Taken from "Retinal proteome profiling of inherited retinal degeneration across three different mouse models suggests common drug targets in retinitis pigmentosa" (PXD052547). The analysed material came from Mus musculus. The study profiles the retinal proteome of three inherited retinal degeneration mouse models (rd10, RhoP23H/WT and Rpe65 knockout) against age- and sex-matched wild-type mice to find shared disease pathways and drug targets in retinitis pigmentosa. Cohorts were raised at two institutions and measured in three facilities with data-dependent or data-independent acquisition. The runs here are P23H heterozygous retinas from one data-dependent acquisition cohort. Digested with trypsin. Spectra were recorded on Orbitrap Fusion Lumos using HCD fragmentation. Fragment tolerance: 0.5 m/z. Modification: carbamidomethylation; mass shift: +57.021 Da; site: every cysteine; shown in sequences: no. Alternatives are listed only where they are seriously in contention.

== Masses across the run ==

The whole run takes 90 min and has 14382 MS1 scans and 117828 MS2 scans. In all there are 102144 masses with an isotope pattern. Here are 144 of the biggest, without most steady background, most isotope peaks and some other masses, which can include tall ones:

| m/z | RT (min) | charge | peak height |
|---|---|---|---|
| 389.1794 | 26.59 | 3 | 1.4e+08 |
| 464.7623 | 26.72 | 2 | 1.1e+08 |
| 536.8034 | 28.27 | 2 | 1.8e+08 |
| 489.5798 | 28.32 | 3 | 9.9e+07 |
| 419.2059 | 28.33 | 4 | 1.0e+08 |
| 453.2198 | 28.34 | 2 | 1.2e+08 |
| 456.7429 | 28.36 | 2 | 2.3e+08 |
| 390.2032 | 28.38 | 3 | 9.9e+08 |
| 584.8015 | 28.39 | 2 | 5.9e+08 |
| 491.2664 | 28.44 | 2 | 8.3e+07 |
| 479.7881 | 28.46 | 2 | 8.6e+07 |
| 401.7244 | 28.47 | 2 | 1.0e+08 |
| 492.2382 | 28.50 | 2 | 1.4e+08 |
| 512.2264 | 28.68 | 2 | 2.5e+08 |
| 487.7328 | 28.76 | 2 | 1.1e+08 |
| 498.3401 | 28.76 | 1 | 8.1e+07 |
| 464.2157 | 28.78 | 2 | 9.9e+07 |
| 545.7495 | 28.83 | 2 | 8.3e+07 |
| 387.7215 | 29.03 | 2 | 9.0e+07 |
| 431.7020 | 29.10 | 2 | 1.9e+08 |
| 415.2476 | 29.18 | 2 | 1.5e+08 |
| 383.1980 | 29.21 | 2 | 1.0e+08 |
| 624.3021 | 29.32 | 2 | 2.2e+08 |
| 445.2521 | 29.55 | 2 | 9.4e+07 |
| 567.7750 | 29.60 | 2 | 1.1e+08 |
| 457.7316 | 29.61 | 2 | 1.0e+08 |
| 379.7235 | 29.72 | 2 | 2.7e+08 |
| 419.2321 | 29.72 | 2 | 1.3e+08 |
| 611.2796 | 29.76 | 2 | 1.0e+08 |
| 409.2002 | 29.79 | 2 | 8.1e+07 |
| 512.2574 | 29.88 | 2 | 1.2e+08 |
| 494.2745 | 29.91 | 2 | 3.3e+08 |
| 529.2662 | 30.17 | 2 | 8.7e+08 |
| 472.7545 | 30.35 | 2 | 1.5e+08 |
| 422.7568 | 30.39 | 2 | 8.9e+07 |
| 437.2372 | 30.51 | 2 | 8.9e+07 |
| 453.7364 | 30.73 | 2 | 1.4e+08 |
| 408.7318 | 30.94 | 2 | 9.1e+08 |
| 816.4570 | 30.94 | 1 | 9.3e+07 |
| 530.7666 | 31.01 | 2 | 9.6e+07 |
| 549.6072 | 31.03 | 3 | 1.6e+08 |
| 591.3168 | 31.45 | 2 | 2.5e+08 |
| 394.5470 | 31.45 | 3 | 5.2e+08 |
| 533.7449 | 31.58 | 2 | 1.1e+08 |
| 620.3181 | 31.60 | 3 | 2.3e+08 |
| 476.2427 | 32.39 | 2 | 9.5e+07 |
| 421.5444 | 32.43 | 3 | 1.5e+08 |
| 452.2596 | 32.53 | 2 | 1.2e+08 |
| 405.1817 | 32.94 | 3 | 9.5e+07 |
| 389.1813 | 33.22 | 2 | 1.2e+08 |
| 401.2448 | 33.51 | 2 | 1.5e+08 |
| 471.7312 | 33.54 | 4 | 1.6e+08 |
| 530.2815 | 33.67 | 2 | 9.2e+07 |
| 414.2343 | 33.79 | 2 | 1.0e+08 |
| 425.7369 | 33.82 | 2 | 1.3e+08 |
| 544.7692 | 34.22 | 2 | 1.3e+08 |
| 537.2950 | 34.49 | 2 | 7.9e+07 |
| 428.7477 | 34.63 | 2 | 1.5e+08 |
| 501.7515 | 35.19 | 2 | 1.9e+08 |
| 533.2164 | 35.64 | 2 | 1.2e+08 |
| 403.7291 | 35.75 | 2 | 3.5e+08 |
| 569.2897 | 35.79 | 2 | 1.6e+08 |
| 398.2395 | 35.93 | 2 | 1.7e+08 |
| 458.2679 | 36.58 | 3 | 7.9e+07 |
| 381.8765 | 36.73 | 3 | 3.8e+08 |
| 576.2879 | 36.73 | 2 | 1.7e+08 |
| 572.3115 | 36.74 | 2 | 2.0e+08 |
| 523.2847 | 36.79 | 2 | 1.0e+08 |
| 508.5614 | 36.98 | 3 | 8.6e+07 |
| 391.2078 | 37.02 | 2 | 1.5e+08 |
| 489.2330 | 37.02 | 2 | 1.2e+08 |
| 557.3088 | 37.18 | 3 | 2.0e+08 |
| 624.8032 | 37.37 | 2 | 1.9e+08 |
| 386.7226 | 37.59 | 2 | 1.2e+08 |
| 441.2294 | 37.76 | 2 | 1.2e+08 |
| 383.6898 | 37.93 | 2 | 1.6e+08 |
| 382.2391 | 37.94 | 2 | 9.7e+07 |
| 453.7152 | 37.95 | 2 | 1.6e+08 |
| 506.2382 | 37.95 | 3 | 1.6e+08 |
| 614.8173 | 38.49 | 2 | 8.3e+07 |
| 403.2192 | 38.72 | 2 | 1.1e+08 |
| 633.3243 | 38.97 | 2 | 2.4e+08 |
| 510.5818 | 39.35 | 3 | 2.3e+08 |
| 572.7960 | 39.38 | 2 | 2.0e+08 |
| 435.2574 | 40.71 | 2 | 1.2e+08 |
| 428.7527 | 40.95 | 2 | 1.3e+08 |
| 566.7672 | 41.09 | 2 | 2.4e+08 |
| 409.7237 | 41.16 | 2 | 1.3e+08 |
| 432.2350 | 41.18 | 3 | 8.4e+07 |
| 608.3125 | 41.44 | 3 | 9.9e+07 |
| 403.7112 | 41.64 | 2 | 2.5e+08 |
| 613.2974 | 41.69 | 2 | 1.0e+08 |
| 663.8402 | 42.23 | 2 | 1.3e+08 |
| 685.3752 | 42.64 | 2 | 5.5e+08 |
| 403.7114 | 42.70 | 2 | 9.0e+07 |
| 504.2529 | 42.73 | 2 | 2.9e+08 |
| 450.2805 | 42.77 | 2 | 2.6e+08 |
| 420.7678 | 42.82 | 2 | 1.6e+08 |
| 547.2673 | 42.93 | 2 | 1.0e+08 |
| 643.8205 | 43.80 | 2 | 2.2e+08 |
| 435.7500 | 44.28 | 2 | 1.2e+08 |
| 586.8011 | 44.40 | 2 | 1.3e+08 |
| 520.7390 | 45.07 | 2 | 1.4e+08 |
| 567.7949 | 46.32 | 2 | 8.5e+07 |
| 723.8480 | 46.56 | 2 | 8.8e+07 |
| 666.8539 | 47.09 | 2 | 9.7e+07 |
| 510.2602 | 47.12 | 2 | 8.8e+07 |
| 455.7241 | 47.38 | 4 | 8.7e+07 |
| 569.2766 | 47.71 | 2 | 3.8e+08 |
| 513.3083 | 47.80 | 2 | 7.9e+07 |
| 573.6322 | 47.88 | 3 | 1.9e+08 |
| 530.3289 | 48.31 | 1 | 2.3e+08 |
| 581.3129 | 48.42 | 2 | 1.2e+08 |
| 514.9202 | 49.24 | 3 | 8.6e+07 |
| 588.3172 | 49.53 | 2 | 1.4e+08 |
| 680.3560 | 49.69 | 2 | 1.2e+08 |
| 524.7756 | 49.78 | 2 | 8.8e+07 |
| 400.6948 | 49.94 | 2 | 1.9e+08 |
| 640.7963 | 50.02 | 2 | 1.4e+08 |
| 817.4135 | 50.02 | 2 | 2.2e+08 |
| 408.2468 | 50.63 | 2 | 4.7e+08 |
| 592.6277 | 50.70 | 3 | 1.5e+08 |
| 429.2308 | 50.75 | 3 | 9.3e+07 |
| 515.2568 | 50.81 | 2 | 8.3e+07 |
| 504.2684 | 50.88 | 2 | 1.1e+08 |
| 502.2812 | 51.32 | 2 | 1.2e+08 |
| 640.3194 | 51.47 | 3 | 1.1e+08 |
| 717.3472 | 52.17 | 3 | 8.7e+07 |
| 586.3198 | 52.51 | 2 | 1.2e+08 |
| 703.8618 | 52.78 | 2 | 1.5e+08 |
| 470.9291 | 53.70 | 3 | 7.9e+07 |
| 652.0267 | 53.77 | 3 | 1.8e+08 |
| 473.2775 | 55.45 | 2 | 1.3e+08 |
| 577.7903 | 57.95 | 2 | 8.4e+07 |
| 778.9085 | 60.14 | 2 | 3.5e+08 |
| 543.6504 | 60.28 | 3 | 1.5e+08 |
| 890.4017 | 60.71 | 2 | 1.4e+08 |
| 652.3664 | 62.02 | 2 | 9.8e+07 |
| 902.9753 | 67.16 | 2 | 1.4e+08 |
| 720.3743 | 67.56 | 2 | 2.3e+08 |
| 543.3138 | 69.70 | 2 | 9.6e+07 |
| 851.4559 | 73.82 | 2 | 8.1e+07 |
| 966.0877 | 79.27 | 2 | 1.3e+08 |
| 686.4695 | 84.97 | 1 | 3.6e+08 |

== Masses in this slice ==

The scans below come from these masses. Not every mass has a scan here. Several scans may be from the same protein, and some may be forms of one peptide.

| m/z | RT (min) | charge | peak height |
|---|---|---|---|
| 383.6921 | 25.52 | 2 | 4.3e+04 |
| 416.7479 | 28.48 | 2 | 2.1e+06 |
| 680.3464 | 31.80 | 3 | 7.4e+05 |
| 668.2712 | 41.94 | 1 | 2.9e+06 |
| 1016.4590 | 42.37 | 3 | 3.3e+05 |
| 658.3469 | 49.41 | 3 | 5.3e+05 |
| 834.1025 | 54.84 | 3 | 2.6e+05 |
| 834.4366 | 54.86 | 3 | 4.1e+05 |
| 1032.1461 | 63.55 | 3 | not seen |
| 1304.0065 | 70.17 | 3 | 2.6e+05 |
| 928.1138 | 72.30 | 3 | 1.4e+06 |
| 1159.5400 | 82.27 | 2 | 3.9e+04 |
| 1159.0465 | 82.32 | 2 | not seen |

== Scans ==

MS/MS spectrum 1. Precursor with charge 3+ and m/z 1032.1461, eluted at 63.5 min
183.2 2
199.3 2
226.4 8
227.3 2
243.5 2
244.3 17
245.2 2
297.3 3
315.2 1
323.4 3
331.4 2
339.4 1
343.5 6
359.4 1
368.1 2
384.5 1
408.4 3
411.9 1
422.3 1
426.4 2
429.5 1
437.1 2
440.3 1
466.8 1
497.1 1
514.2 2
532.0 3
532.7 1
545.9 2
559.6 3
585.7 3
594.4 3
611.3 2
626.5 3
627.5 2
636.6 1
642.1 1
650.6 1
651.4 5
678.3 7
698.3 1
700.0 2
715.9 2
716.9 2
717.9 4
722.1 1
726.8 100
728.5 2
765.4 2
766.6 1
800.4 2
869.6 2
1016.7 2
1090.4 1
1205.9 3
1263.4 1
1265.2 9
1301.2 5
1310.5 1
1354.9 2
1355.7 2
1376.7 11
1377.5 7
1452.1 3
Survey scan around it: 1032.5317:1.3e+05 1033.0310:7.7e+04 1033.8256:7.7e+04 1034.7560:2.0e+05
Fragment matches:
| m/z | ion |
|---|---|
| 626.5 | y_4 |
| 1355.7 | y_10 |
| 726.8 | y_11^2 |
| 1376.7 | y_23^2 |
| 244.3 | b_2 |
| 343.5 | b_3 |
| 716.9 | b_13^2 |
| 226.4 | b_2-H2O |
| 1452.1 | b_25-H2O^2 |
Leading candidate: ENVPEDSRPSTGYPLPPQ[Deamidated]IFNECQYR (prob. 0.30)
Protein: Adapter Sh3bgrl (Sh3bgrl, Q9JJU8), if the peptide is right

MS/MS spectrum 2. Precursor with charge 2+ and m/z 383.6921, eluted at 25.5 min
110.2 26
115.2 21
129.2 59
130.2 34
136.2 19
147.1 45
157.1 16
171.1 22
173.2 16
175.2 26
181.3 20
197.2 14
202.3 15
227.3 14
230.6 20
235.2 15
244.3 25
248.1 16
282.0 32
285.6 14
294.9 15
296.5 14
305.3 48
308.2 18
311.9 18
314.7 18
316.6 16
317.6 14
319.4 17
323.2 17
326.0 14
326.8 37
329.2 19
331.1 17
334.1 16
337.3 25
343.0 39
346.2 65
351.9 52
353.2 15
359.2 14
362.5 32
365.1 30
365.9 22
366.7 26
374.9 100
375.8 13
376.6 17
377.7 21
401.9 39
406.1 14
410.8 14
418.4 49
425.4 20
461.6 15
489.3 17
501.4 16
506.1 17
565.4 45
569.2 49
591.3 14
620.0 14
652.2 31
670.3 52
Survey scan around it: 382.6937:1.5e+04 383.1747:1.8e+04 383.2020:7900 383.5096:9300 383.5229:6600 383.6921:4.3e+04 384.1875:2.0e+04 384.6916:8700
Fragment matches:
| m/z | ion |
|---|---|
| 147.1 | y_1 |
| 248.1 | y_2 |
| 305.3 | y_3 |
| 418.4 | y_4 |
| 565.4 | y_5 |
| 652.2 | y_6 |
| 326.8 | y_6^2 |
| 115.2 | b_2 |
| 129.2 | y_1-H2O |
| 374.9 | precursor-H2O^2 |
Leading candidate: GGSM[Oxidation]LGTK (prob. 0.99)
Protein: ATP-dependent 6-phosphofructokinase, liver type (Pfkl, P12382)

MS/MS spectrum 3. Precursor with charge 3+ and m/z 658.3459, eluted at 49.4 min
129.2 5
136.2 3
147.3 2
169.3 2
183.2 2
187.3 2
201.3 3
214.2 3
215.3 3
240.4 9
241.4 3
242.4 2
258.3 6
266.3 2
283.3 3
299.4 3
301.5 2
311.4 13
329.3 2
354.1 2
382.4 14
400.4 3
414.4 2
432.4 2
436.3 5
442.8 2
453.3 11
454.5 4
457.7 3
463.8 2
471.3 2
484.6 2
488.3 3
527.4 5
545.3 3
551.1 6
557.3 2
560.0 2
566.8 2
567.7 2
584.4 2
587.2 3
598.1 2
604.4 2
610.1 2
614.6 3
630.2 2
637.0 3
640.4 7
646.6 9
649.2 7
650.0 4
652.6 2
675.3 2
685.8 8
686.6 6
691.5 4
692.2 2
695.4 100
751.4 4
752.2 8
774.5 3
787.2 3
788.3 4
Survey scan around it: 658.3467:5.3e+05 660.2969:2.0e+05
Fragment matches:
| m/z | ion |
|---|---|
| 646.6 | y_12^2 |
| 695.4 | y_13^2 |
| 584.4 | b_6 |
| 453.3 | b_5-H2O |
| 454.5 | b_5-H2O isotope |
Leading candidate: EQAAALPPALSHTPEVQ[Deamidated]GR (prob. 0.65) / EQAAALPPALSHTPEVQGR as its M+1 isotope (prob. 0.25)
A deamidated peptide is hard to tell from a heavier isotope of the unmodified one.
Protein: Spectrin beta chain (Sptbn2, Q68FG2)

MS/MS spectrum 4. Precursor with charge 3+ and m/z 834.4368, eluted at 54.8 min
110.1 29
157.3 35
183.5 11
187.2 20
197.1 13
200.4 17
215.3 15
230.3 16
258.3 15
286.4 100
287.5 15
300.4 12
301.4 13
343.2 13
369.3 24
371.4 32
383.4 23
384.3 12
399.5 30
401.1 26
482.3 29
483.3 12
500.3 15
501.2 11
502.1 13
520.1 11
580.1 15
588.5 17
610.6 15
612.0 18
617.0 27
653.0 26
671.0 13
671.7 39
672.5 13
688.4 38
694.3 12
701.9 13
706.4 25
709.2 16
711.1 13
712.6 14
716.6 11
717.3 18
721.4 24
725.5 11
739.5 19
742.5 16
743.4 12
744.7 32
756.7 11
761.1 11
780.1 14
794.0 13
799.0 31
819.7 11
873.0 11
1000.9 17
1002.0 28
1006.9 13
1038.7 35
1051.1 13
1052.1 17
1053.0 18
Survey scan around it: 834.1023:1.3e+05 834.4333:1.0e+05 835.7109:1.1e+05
Fragment matches:
| m/z | ion |
|---|---|
| 671.7 | y_6 |
| 742.5 | y_7 |
| 1038.7 | y_10 |
| 520.1 | y_10^2 |
| 617.0 | y_12^2 |
| 688.4 | y_14^2 |
| 744.7 | y_15^2 |
| 780.1 | y_16^2 |
| 157.3 | b_2 |
| 286.4 | b_3 |
| 399.5 | b_4 |
| 500.3 | b_5 |
| 610.6 | b_6-H2O |
| 258.3 | a_3 or y_2-H2O |
| 739.5 | y_22^3 or b_7-H2O |
| 110.1 | imm(H) |
| 672.5 | y_6 isotope |
Leading candidate: VGELTQEANALAAGHPAQAPAINTR as its M+1 isotope (prob. 0.70) / VGELTQEAN[Deamidated]ALAAGHPAQAPAINTR (prob. 0.15)
Protein: Spectrin beta chain (Sptbn2, Q68FG2)

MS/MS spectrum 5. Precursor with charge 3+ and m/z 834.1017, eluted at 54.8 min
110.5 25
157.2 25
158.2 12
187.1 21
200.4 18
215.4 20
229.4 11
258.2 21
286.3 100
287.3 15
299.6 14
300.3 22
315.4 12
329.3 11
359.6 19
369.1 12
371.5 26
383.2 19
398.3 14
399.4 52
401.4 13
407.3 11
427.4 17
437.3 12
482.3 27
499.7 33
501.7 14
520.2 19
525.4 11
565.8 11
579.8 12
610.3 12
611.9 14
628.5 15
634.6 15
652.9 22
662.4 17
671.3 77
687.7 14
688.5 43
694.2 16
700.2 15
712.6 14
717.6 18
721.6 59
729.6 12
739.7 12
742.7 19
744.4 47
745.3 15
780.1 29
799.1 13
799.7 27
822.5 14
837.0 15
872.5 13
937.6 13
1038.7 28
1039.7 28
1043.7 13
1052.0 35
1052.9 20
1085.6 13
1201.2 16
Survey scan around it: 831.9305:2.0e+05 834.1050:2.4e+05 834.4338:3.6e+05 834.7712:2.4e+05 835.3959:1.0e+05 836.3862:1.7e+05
Fragment matches:
| m/z | ion |
|---|---|
| 671.3 | y_6 |
| 1038.7 | y_10 |
| 744.4 | y_15^2 |
| 780.1 | y_16^2 |
| 837.0 | y_17^2 |
| 872.5 | y_18^2 |
| 1052.0 | y_21^2 |
| 1201.2 | y_24^2 |
| 157.2 | b_2 |
| 286.3 | b_3 |
| 399.4 | b_4 |
| 628.5 | b_6 |
| 258.2 | a_3 or y_2-H2O |
Leading candidate: VGELTQEANALAAGHPAQAPAINTR (prob. 0.99)
Protein: Spectrin beta chain (Sptbn2, Q68FG2)

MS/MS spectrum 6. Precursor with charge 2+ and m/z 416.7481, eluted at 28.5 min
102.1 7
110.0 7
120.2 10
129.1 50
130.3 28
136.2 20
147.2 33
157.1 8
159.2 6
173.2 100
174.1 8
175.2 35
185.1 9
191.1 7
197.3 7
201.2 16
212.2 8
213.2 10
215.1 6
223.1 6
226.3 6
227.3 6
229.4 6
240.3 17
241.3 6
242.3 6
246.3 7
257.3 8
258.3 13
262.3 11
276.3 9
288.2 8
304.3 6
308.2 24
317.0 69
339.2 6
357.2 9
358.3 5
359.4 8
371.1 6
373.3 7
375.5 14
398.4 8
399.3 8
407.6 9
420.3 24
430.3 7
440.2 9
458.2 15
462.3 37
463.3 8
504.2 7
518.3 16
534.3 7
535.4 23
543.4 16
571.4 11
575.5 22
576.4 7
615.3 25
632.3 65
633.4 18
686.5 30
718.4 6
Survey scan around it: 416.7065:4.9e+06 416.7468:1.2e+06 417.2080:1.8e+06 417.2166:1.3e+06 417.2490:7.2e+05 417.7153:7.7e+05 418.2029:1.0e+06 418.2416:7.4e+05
Fragment matches:
| m/z | ion |
|---|---|
| 147.2 | y_1 |
| 262.3 | y_2 |
| 462.3 | y_4 |
| 575.5 | y_5 |
| 258.3 | b_2 |
| 458.2 | b_4 |
| 571.4 | b_5 |
| 686.5 | b_6 |
| 240.3 | b_2-H2O |
| 129.1 | a_1 |
| 430.3 | a_4 |
| 463.3 | y_4 isotope |
| 576.4 | y_5 isotope |
Leading candidate: RTLSIDK (prob. 0.90)
Protein: ATP-dependent 6-phosphofructokinase, liver type (Pfkl, P12382) (or a close relative)

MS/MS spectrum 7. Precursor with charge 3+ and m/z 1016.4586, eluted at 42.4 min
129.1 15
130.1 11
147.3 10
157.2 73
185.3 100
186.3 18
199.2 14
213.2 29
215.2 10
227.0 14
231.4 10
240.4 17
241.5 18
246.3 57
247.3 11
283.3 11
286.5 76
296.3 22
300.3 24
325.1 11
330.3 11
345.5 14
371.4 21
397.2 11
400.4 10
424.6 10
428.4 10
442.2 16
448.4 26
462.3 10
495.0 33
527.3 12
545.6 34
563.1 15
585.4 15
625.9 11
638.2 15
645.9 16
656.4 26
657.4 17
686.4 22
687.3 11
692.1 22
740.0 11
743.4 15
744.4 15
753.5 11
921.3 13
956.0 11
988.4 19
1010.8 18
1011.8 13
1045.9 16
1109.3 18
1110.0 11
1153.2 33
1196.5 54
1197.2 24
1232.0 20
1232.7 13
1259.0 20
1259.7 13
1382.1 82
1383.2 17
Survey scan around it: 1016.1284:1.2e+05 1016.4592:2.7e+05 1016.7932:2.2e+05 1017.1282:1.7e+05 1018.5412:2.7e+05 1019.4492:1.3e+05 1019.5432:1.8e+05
Fragment matches:
| m/z | ion |
|---|---|
| 147.3 | y_1 |
| 246.3 | y_2 |
| 448.4 | y_4 |
| 495.0 | y_9^2 |
| 545.6 | y_10^2 |
| 1045.9 | y_19^2 |
| 1153.2 | y_22^2 |
| 1196.5 | y_23^2 |
| 185.3 | b_2 |
| 286.5 | b_3 |
| 585.4 | b_6 |
| 656.4 | b_7 |
| 743.4 | b_8 |
| 157.2 | a_2 |
| 988.4 | y_18^2 or y_9 |
| 1010.8 | precursor-H2O^3 |
Leading candidate: ALTPDSASSGAN[Deamidated]PESQEDAETPAKEDSDVK (prob. 0.40) / ALTPDSASSGANPESQ[Deamidated]EDAETPAKEDSDVK (prob. 0.20)
The fragments leave the site open.
Protein: Pleckstrin homology domain-containing family O member 2 (Plekho2, Q8K124), if the peptide is right

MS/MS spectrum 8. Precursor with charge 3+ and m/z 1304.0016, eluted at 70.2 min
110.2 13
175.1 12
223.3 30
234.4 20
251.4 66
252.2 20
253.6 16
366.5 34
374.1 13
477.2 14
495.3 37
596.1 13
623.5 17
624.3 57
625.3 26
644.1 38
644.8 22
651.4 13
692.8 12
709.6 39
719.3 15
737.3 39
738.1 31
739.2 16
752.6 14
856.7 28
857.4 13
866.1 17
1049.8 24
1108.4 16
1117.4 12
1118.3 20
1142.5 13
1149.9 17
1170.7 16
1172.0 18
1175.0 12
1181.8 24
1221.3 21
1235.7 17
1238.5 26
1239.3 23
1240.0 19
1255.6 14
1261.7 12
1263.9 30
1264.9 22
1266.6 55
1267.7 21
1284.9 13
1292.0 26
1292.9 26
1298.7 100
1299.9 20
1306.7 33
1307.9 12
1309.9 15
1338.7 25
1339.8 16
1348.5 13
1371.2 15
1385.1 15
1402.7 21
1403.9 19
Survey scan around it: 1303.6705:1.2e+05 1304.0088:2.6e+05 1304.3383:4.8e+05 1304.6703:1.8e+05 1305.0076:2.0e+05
Fragment matches:
| m/z | ion |
|---|---|
| 175.1 | y_1 |
| 856.7 | y_8 |
| 1170.7 | y_11 |
| 1338.7 | y_24^2 |
| 1402.7 | y_25^2 |
| 1266.6 | y_33^3 |
| 251.4 | b_2 |
| 366.5 | b_3 |
| 495.3 | b_4 |
| 624.3 | b_5 |
| 737.3 | b_6 |
| 1235.7 | b_10 |
| 1306.7 | b_11 |
| 1149.9 | b_19^2 |
| 1263.9 | b_21^2 |
| 477.2 | b_4-H2O |
| 223.3 | a_2 |
| 110.2 | imm(H) |
| 625.3 | b_5 isotope |
| 1307.9 | b_11 isotope |
Leading candidate: LHDEEIQELQAQIQ[Deamidated]EQHVQIDVDVSKPDLTAALR (prob. 0.30) / LHDEEIQELQAQ[Deamidated]IQEQHVQIDVDVSKPDLTAALR (prob. 0.15) / LHDEEIQELQAQIQEQHVQIDVDVSKPDLTAALR as its M+1 isotope (prob. 0.15) / LHDEEIQELQAQIQEQHVQ[Deamidated]IDVDVSKPDLTAALR (prob. 0.10)
Protein: Vimentin (Vim, P20152), if the peptide is right

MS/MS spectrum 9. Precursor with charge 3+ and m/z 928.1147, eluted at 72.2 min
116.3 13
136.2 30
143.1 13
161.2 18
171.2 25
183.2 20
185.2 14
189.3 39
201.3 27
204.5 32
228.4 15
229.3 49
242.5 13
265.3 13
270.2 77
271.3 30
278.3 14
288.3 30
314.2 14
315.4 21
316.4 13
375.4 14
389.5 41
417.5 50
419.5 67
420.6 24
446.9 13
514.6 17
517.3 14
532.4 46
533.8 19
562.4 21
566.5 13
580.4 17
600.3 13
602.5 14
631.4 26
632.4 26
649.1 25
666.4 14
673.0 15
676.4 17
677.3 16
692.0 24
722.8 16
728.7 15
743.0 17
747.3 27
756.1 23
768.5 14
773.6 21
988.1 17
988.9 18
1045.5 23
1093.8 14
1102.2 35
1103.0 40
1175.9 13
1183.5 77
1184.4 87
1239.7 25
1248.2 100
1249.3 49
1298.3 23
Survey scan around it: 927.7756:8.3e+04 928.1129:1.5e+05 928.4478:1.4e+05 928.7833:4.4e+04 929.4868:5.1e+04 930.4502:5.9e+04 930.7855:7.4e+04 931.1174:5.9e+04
Fragment matches:
| m/z | ion |
|---|---|
| 204.5 | y_2 |
| 419.5 | y_4 |
| 532.4 | y_5 |
| 631.4 | y_6 |
| 756.1 | y_14^2 |
| 988.1 | y_18^2 |
| 1183.5 | y_21^2 |
| 189.3 | b_2 |
| 288.3 | b_3 |
| 417.5 | b_4 |
| 580.4 | b_5 |
| 315.4 | y_3-NH3 |
| 171.2 | b_2-H2O |
| 270.2 | b_3-H2O |
| 562.4 | b_5-H2O |
| 676.4 | b_6-H2O |
| 161.2 | a_2 |
| 514.6 | y_10^2 or y_5-H2O |
| 136.2 | imm(Y) |
| 420.6 | y_4 isotope |
Leading candidate: STVEYNIFEGMECHGSPLVVISQGK as its M+1 isotope (prob. 0.80) / STVEYN[Deamidated]IFEGMECHGSPLVVISQGK (prob. 0.05)
Protein: Dihydropyrimidinase-related protein 1 (Crmp1, P97427)

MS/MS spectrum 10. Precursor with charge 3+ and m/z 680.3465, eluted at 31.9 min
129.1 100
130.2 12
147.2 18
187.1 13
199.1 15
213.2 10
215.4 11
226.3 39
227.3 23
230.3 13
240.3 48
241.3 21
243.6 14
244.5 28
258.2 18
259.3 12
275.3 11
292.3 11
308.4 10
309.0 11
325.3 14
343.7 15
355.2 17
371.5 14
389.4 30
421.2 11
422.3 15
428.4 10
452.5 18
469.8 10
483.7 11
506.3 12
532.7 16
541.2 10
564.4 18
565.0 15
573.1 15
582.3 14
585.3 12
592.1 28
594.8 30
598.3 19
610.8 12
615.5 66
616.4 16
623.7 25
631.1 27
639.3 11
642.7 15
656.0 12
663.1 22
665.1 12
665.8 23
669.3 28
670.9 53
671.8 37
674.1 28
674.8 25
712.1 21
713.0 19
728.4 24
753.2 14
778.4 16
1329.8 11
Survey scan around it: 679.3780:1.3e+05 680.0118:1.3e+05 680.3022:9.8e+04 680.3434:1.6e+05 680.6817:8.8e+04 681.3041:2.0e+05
Fragment matches:
| m/z | ion |
|---|---|
| 147.2 | y_1 |
| 275.3 | y_2 |
| 389.4 | y_3 |
| 615.5 | y_5 |
| 308.4 | y_5^2 |
| 728.4 | y_6 |
| 1329.8 | y_11 |
| 665.8 | y_11^2 |
| 594.8 | y_15^3 |
| 258.2 | b_2 |
| 355.2 | b_3 |
| 656.0 | b_11^2 |
| 129.1 | y_1-H2O |
| 240.3 | b_2-H2O |
| 230.3 | a_2 |
| 598.3 | b_10^2 or y_5-NH3 |
| 616.4 | y_5 isotope |
Leading candidate: KEPKPEPMEEDLPENKK as its M+1 isotope (prob. 0.90)
Protein: Stress-induced-phosphoprotein 1 (Stip1, Q60864)

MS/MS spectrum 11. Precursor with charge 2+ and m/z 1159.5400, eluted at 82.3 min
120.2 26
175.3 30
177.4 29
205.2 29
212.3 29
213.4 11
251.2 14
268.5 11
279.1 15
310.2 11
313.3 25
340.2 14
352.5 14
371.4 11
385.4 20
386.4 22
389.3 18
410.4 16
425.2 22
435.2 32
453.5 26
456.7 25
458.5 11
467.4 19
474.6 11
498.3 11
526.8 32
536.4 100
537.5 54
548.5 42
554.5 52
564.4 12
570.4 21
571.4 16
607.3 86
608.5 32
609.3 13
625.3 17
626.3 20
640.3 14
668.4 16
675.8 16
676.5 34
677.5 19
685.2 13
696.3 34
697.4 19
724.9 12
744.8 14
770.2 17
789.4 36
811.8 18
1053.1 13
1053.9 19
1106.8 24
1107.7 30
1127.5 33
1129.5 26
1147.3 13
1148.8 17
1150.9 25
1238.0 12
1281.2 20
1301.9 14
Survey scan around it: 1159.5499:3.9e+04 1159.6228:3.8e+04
Fragment matches:
| m/z | ion |
|---|---|
| 175.3 | y_1 |
| 435.2 | y_3 |
| 548.5 | y_4 |
| 676.5 | y_5 |
| 789.4 | y_6 |
| 1053.9 | y_8 |
| 205.2 | b_2 |
| 352.5 | b_3 |
| 467.4 | b_4 |
| 564.4 | b_5 |
| 1148.8 | y_9-H2O |
| 536.4 | a_5 |
| 1150.9 | precursor-H2O^2 |
| 120.2 | imm(F) |
| 677.5 | y_5 isotope |
Leading candidate: GFFDPNTEEN[Deamidated]LTYLQLMER (prob. 0.65) / GFFDPN[Deamidated]TEENLTYLQLMER (prob. 0.15) / GFFDPNTEENLTYLQLMER as its M+1 isotope (prob. 0.10)
Protein: Plectin (Plec, Q9QXS1)

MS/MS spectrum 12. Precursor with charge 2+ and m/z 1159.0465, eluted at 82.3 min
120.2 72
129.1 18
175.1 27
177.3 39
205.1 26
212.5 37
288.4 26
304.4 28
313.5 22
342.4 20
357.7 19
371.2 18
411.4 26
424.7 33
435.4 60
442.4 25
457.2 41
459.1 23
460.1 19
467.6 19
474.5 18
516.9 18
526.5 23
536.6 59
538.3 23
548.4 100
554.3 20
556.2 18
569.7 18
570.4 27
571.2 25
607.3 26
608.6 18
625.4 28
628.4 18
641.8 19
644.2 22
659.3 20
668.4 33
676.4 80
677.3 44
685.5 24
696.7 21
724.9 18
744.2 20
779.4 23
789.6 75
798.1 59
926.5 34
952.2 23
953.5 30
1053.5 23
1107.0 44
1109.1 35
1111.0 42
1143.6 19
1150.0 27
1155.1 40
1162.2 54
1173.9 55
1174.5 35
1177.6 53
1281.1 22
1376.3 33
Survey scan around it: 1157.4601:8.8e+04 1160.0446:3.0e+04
Fragment matches:
| m/z | ion |
|---|---|
| 304.4 | y_2 |
| 435.4 | y_3 |
| 548.4 | y_4 |
| 676.4 | y_5 |
| 789.6 | y_6 |
| 205.1 | b_2 |
| 779.4 | b_7 |
| 696.7 | y_11-H2O^2 |
| 177.3 | a_2 |
| 1150.0 | precursor-H2O^2 |
| 120.2 | imm(F) |
| 677.3 | y_5 isotope |
Leading candidate: GFFDPNTEENLTYLQLMER (prob. 0.99)
Protein: Plectin (Plec, Q9QXS1)

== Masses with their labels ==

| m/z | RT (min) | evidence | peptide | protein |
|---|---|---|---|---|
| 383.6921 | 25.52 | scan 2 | GGSM[Oxidation]LGTK | Pfkl |
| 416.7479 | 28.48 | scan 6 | RTLSIDK | Pfkl (or a close relative) |
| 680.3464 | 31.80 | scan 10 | KEPKPEPMEEDLPENKK as its M+1 isotope | Stip1 |
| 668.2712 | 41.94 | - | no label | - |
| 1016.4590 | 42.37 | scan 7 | ALTPDSASSGAN[Deamidated]PESQEDAETPAKEDSDVK (only a guess) | Plekho2, if the peptide is right |
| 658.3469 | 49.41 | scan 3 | EQAAALPPALSHTPEVQ[Deamidated]GR (uncertain) | Sptbn2 |
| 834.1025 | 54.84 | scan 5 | VGELTQEANALAAGHPAQAPAINTR | Sptbn2 |
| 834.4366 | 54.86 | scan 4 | VGELTQEANALAAGHPAQAPAINTR as its M+1 isotope (modification uncertain) | Sptbn2 |
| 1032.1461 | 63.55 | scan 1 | ENVPEDSRPSTGYPLPPQ[Deamidated]IFNECQYR (only a guess) | Sh3bgrl, if the peptide is right |
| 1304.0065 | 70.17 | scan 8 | LHDEEIQELQAQIQ[Deamidated]EQHVQIDVDVSKPDLTAALR (only a guess) | Vim, if the peptide is right |
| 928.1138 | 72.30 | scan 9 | STVEYNIFEGMECHGSPLVVISQGK as its M+1 isotope (modification uncertain) | Crmp1 |
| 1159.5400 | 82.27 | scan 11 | GFFDPNTEEN[Deamidated]LTYLQLMER (modification uncertain) | Plec |
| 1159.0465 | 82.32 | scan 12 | GFFDPNTEENLTYLQLMER | Plec |

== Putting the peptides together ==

- Scans 2 and 6: 2 peptides of ATP-dependent 6-phosphofructokinase, liver type (Pfkl, P12382). These scans cover residues 462-469 and 772-778 of its 780 residues. 1 of the peptides could also come from a close relative.
- Scans 3, 4 and 5: 2 peptides of Spectrin beta chain (Sptbn2, Q68FG2). These scans cover residues 808-826 and 1015-1039 of its 2388 residues.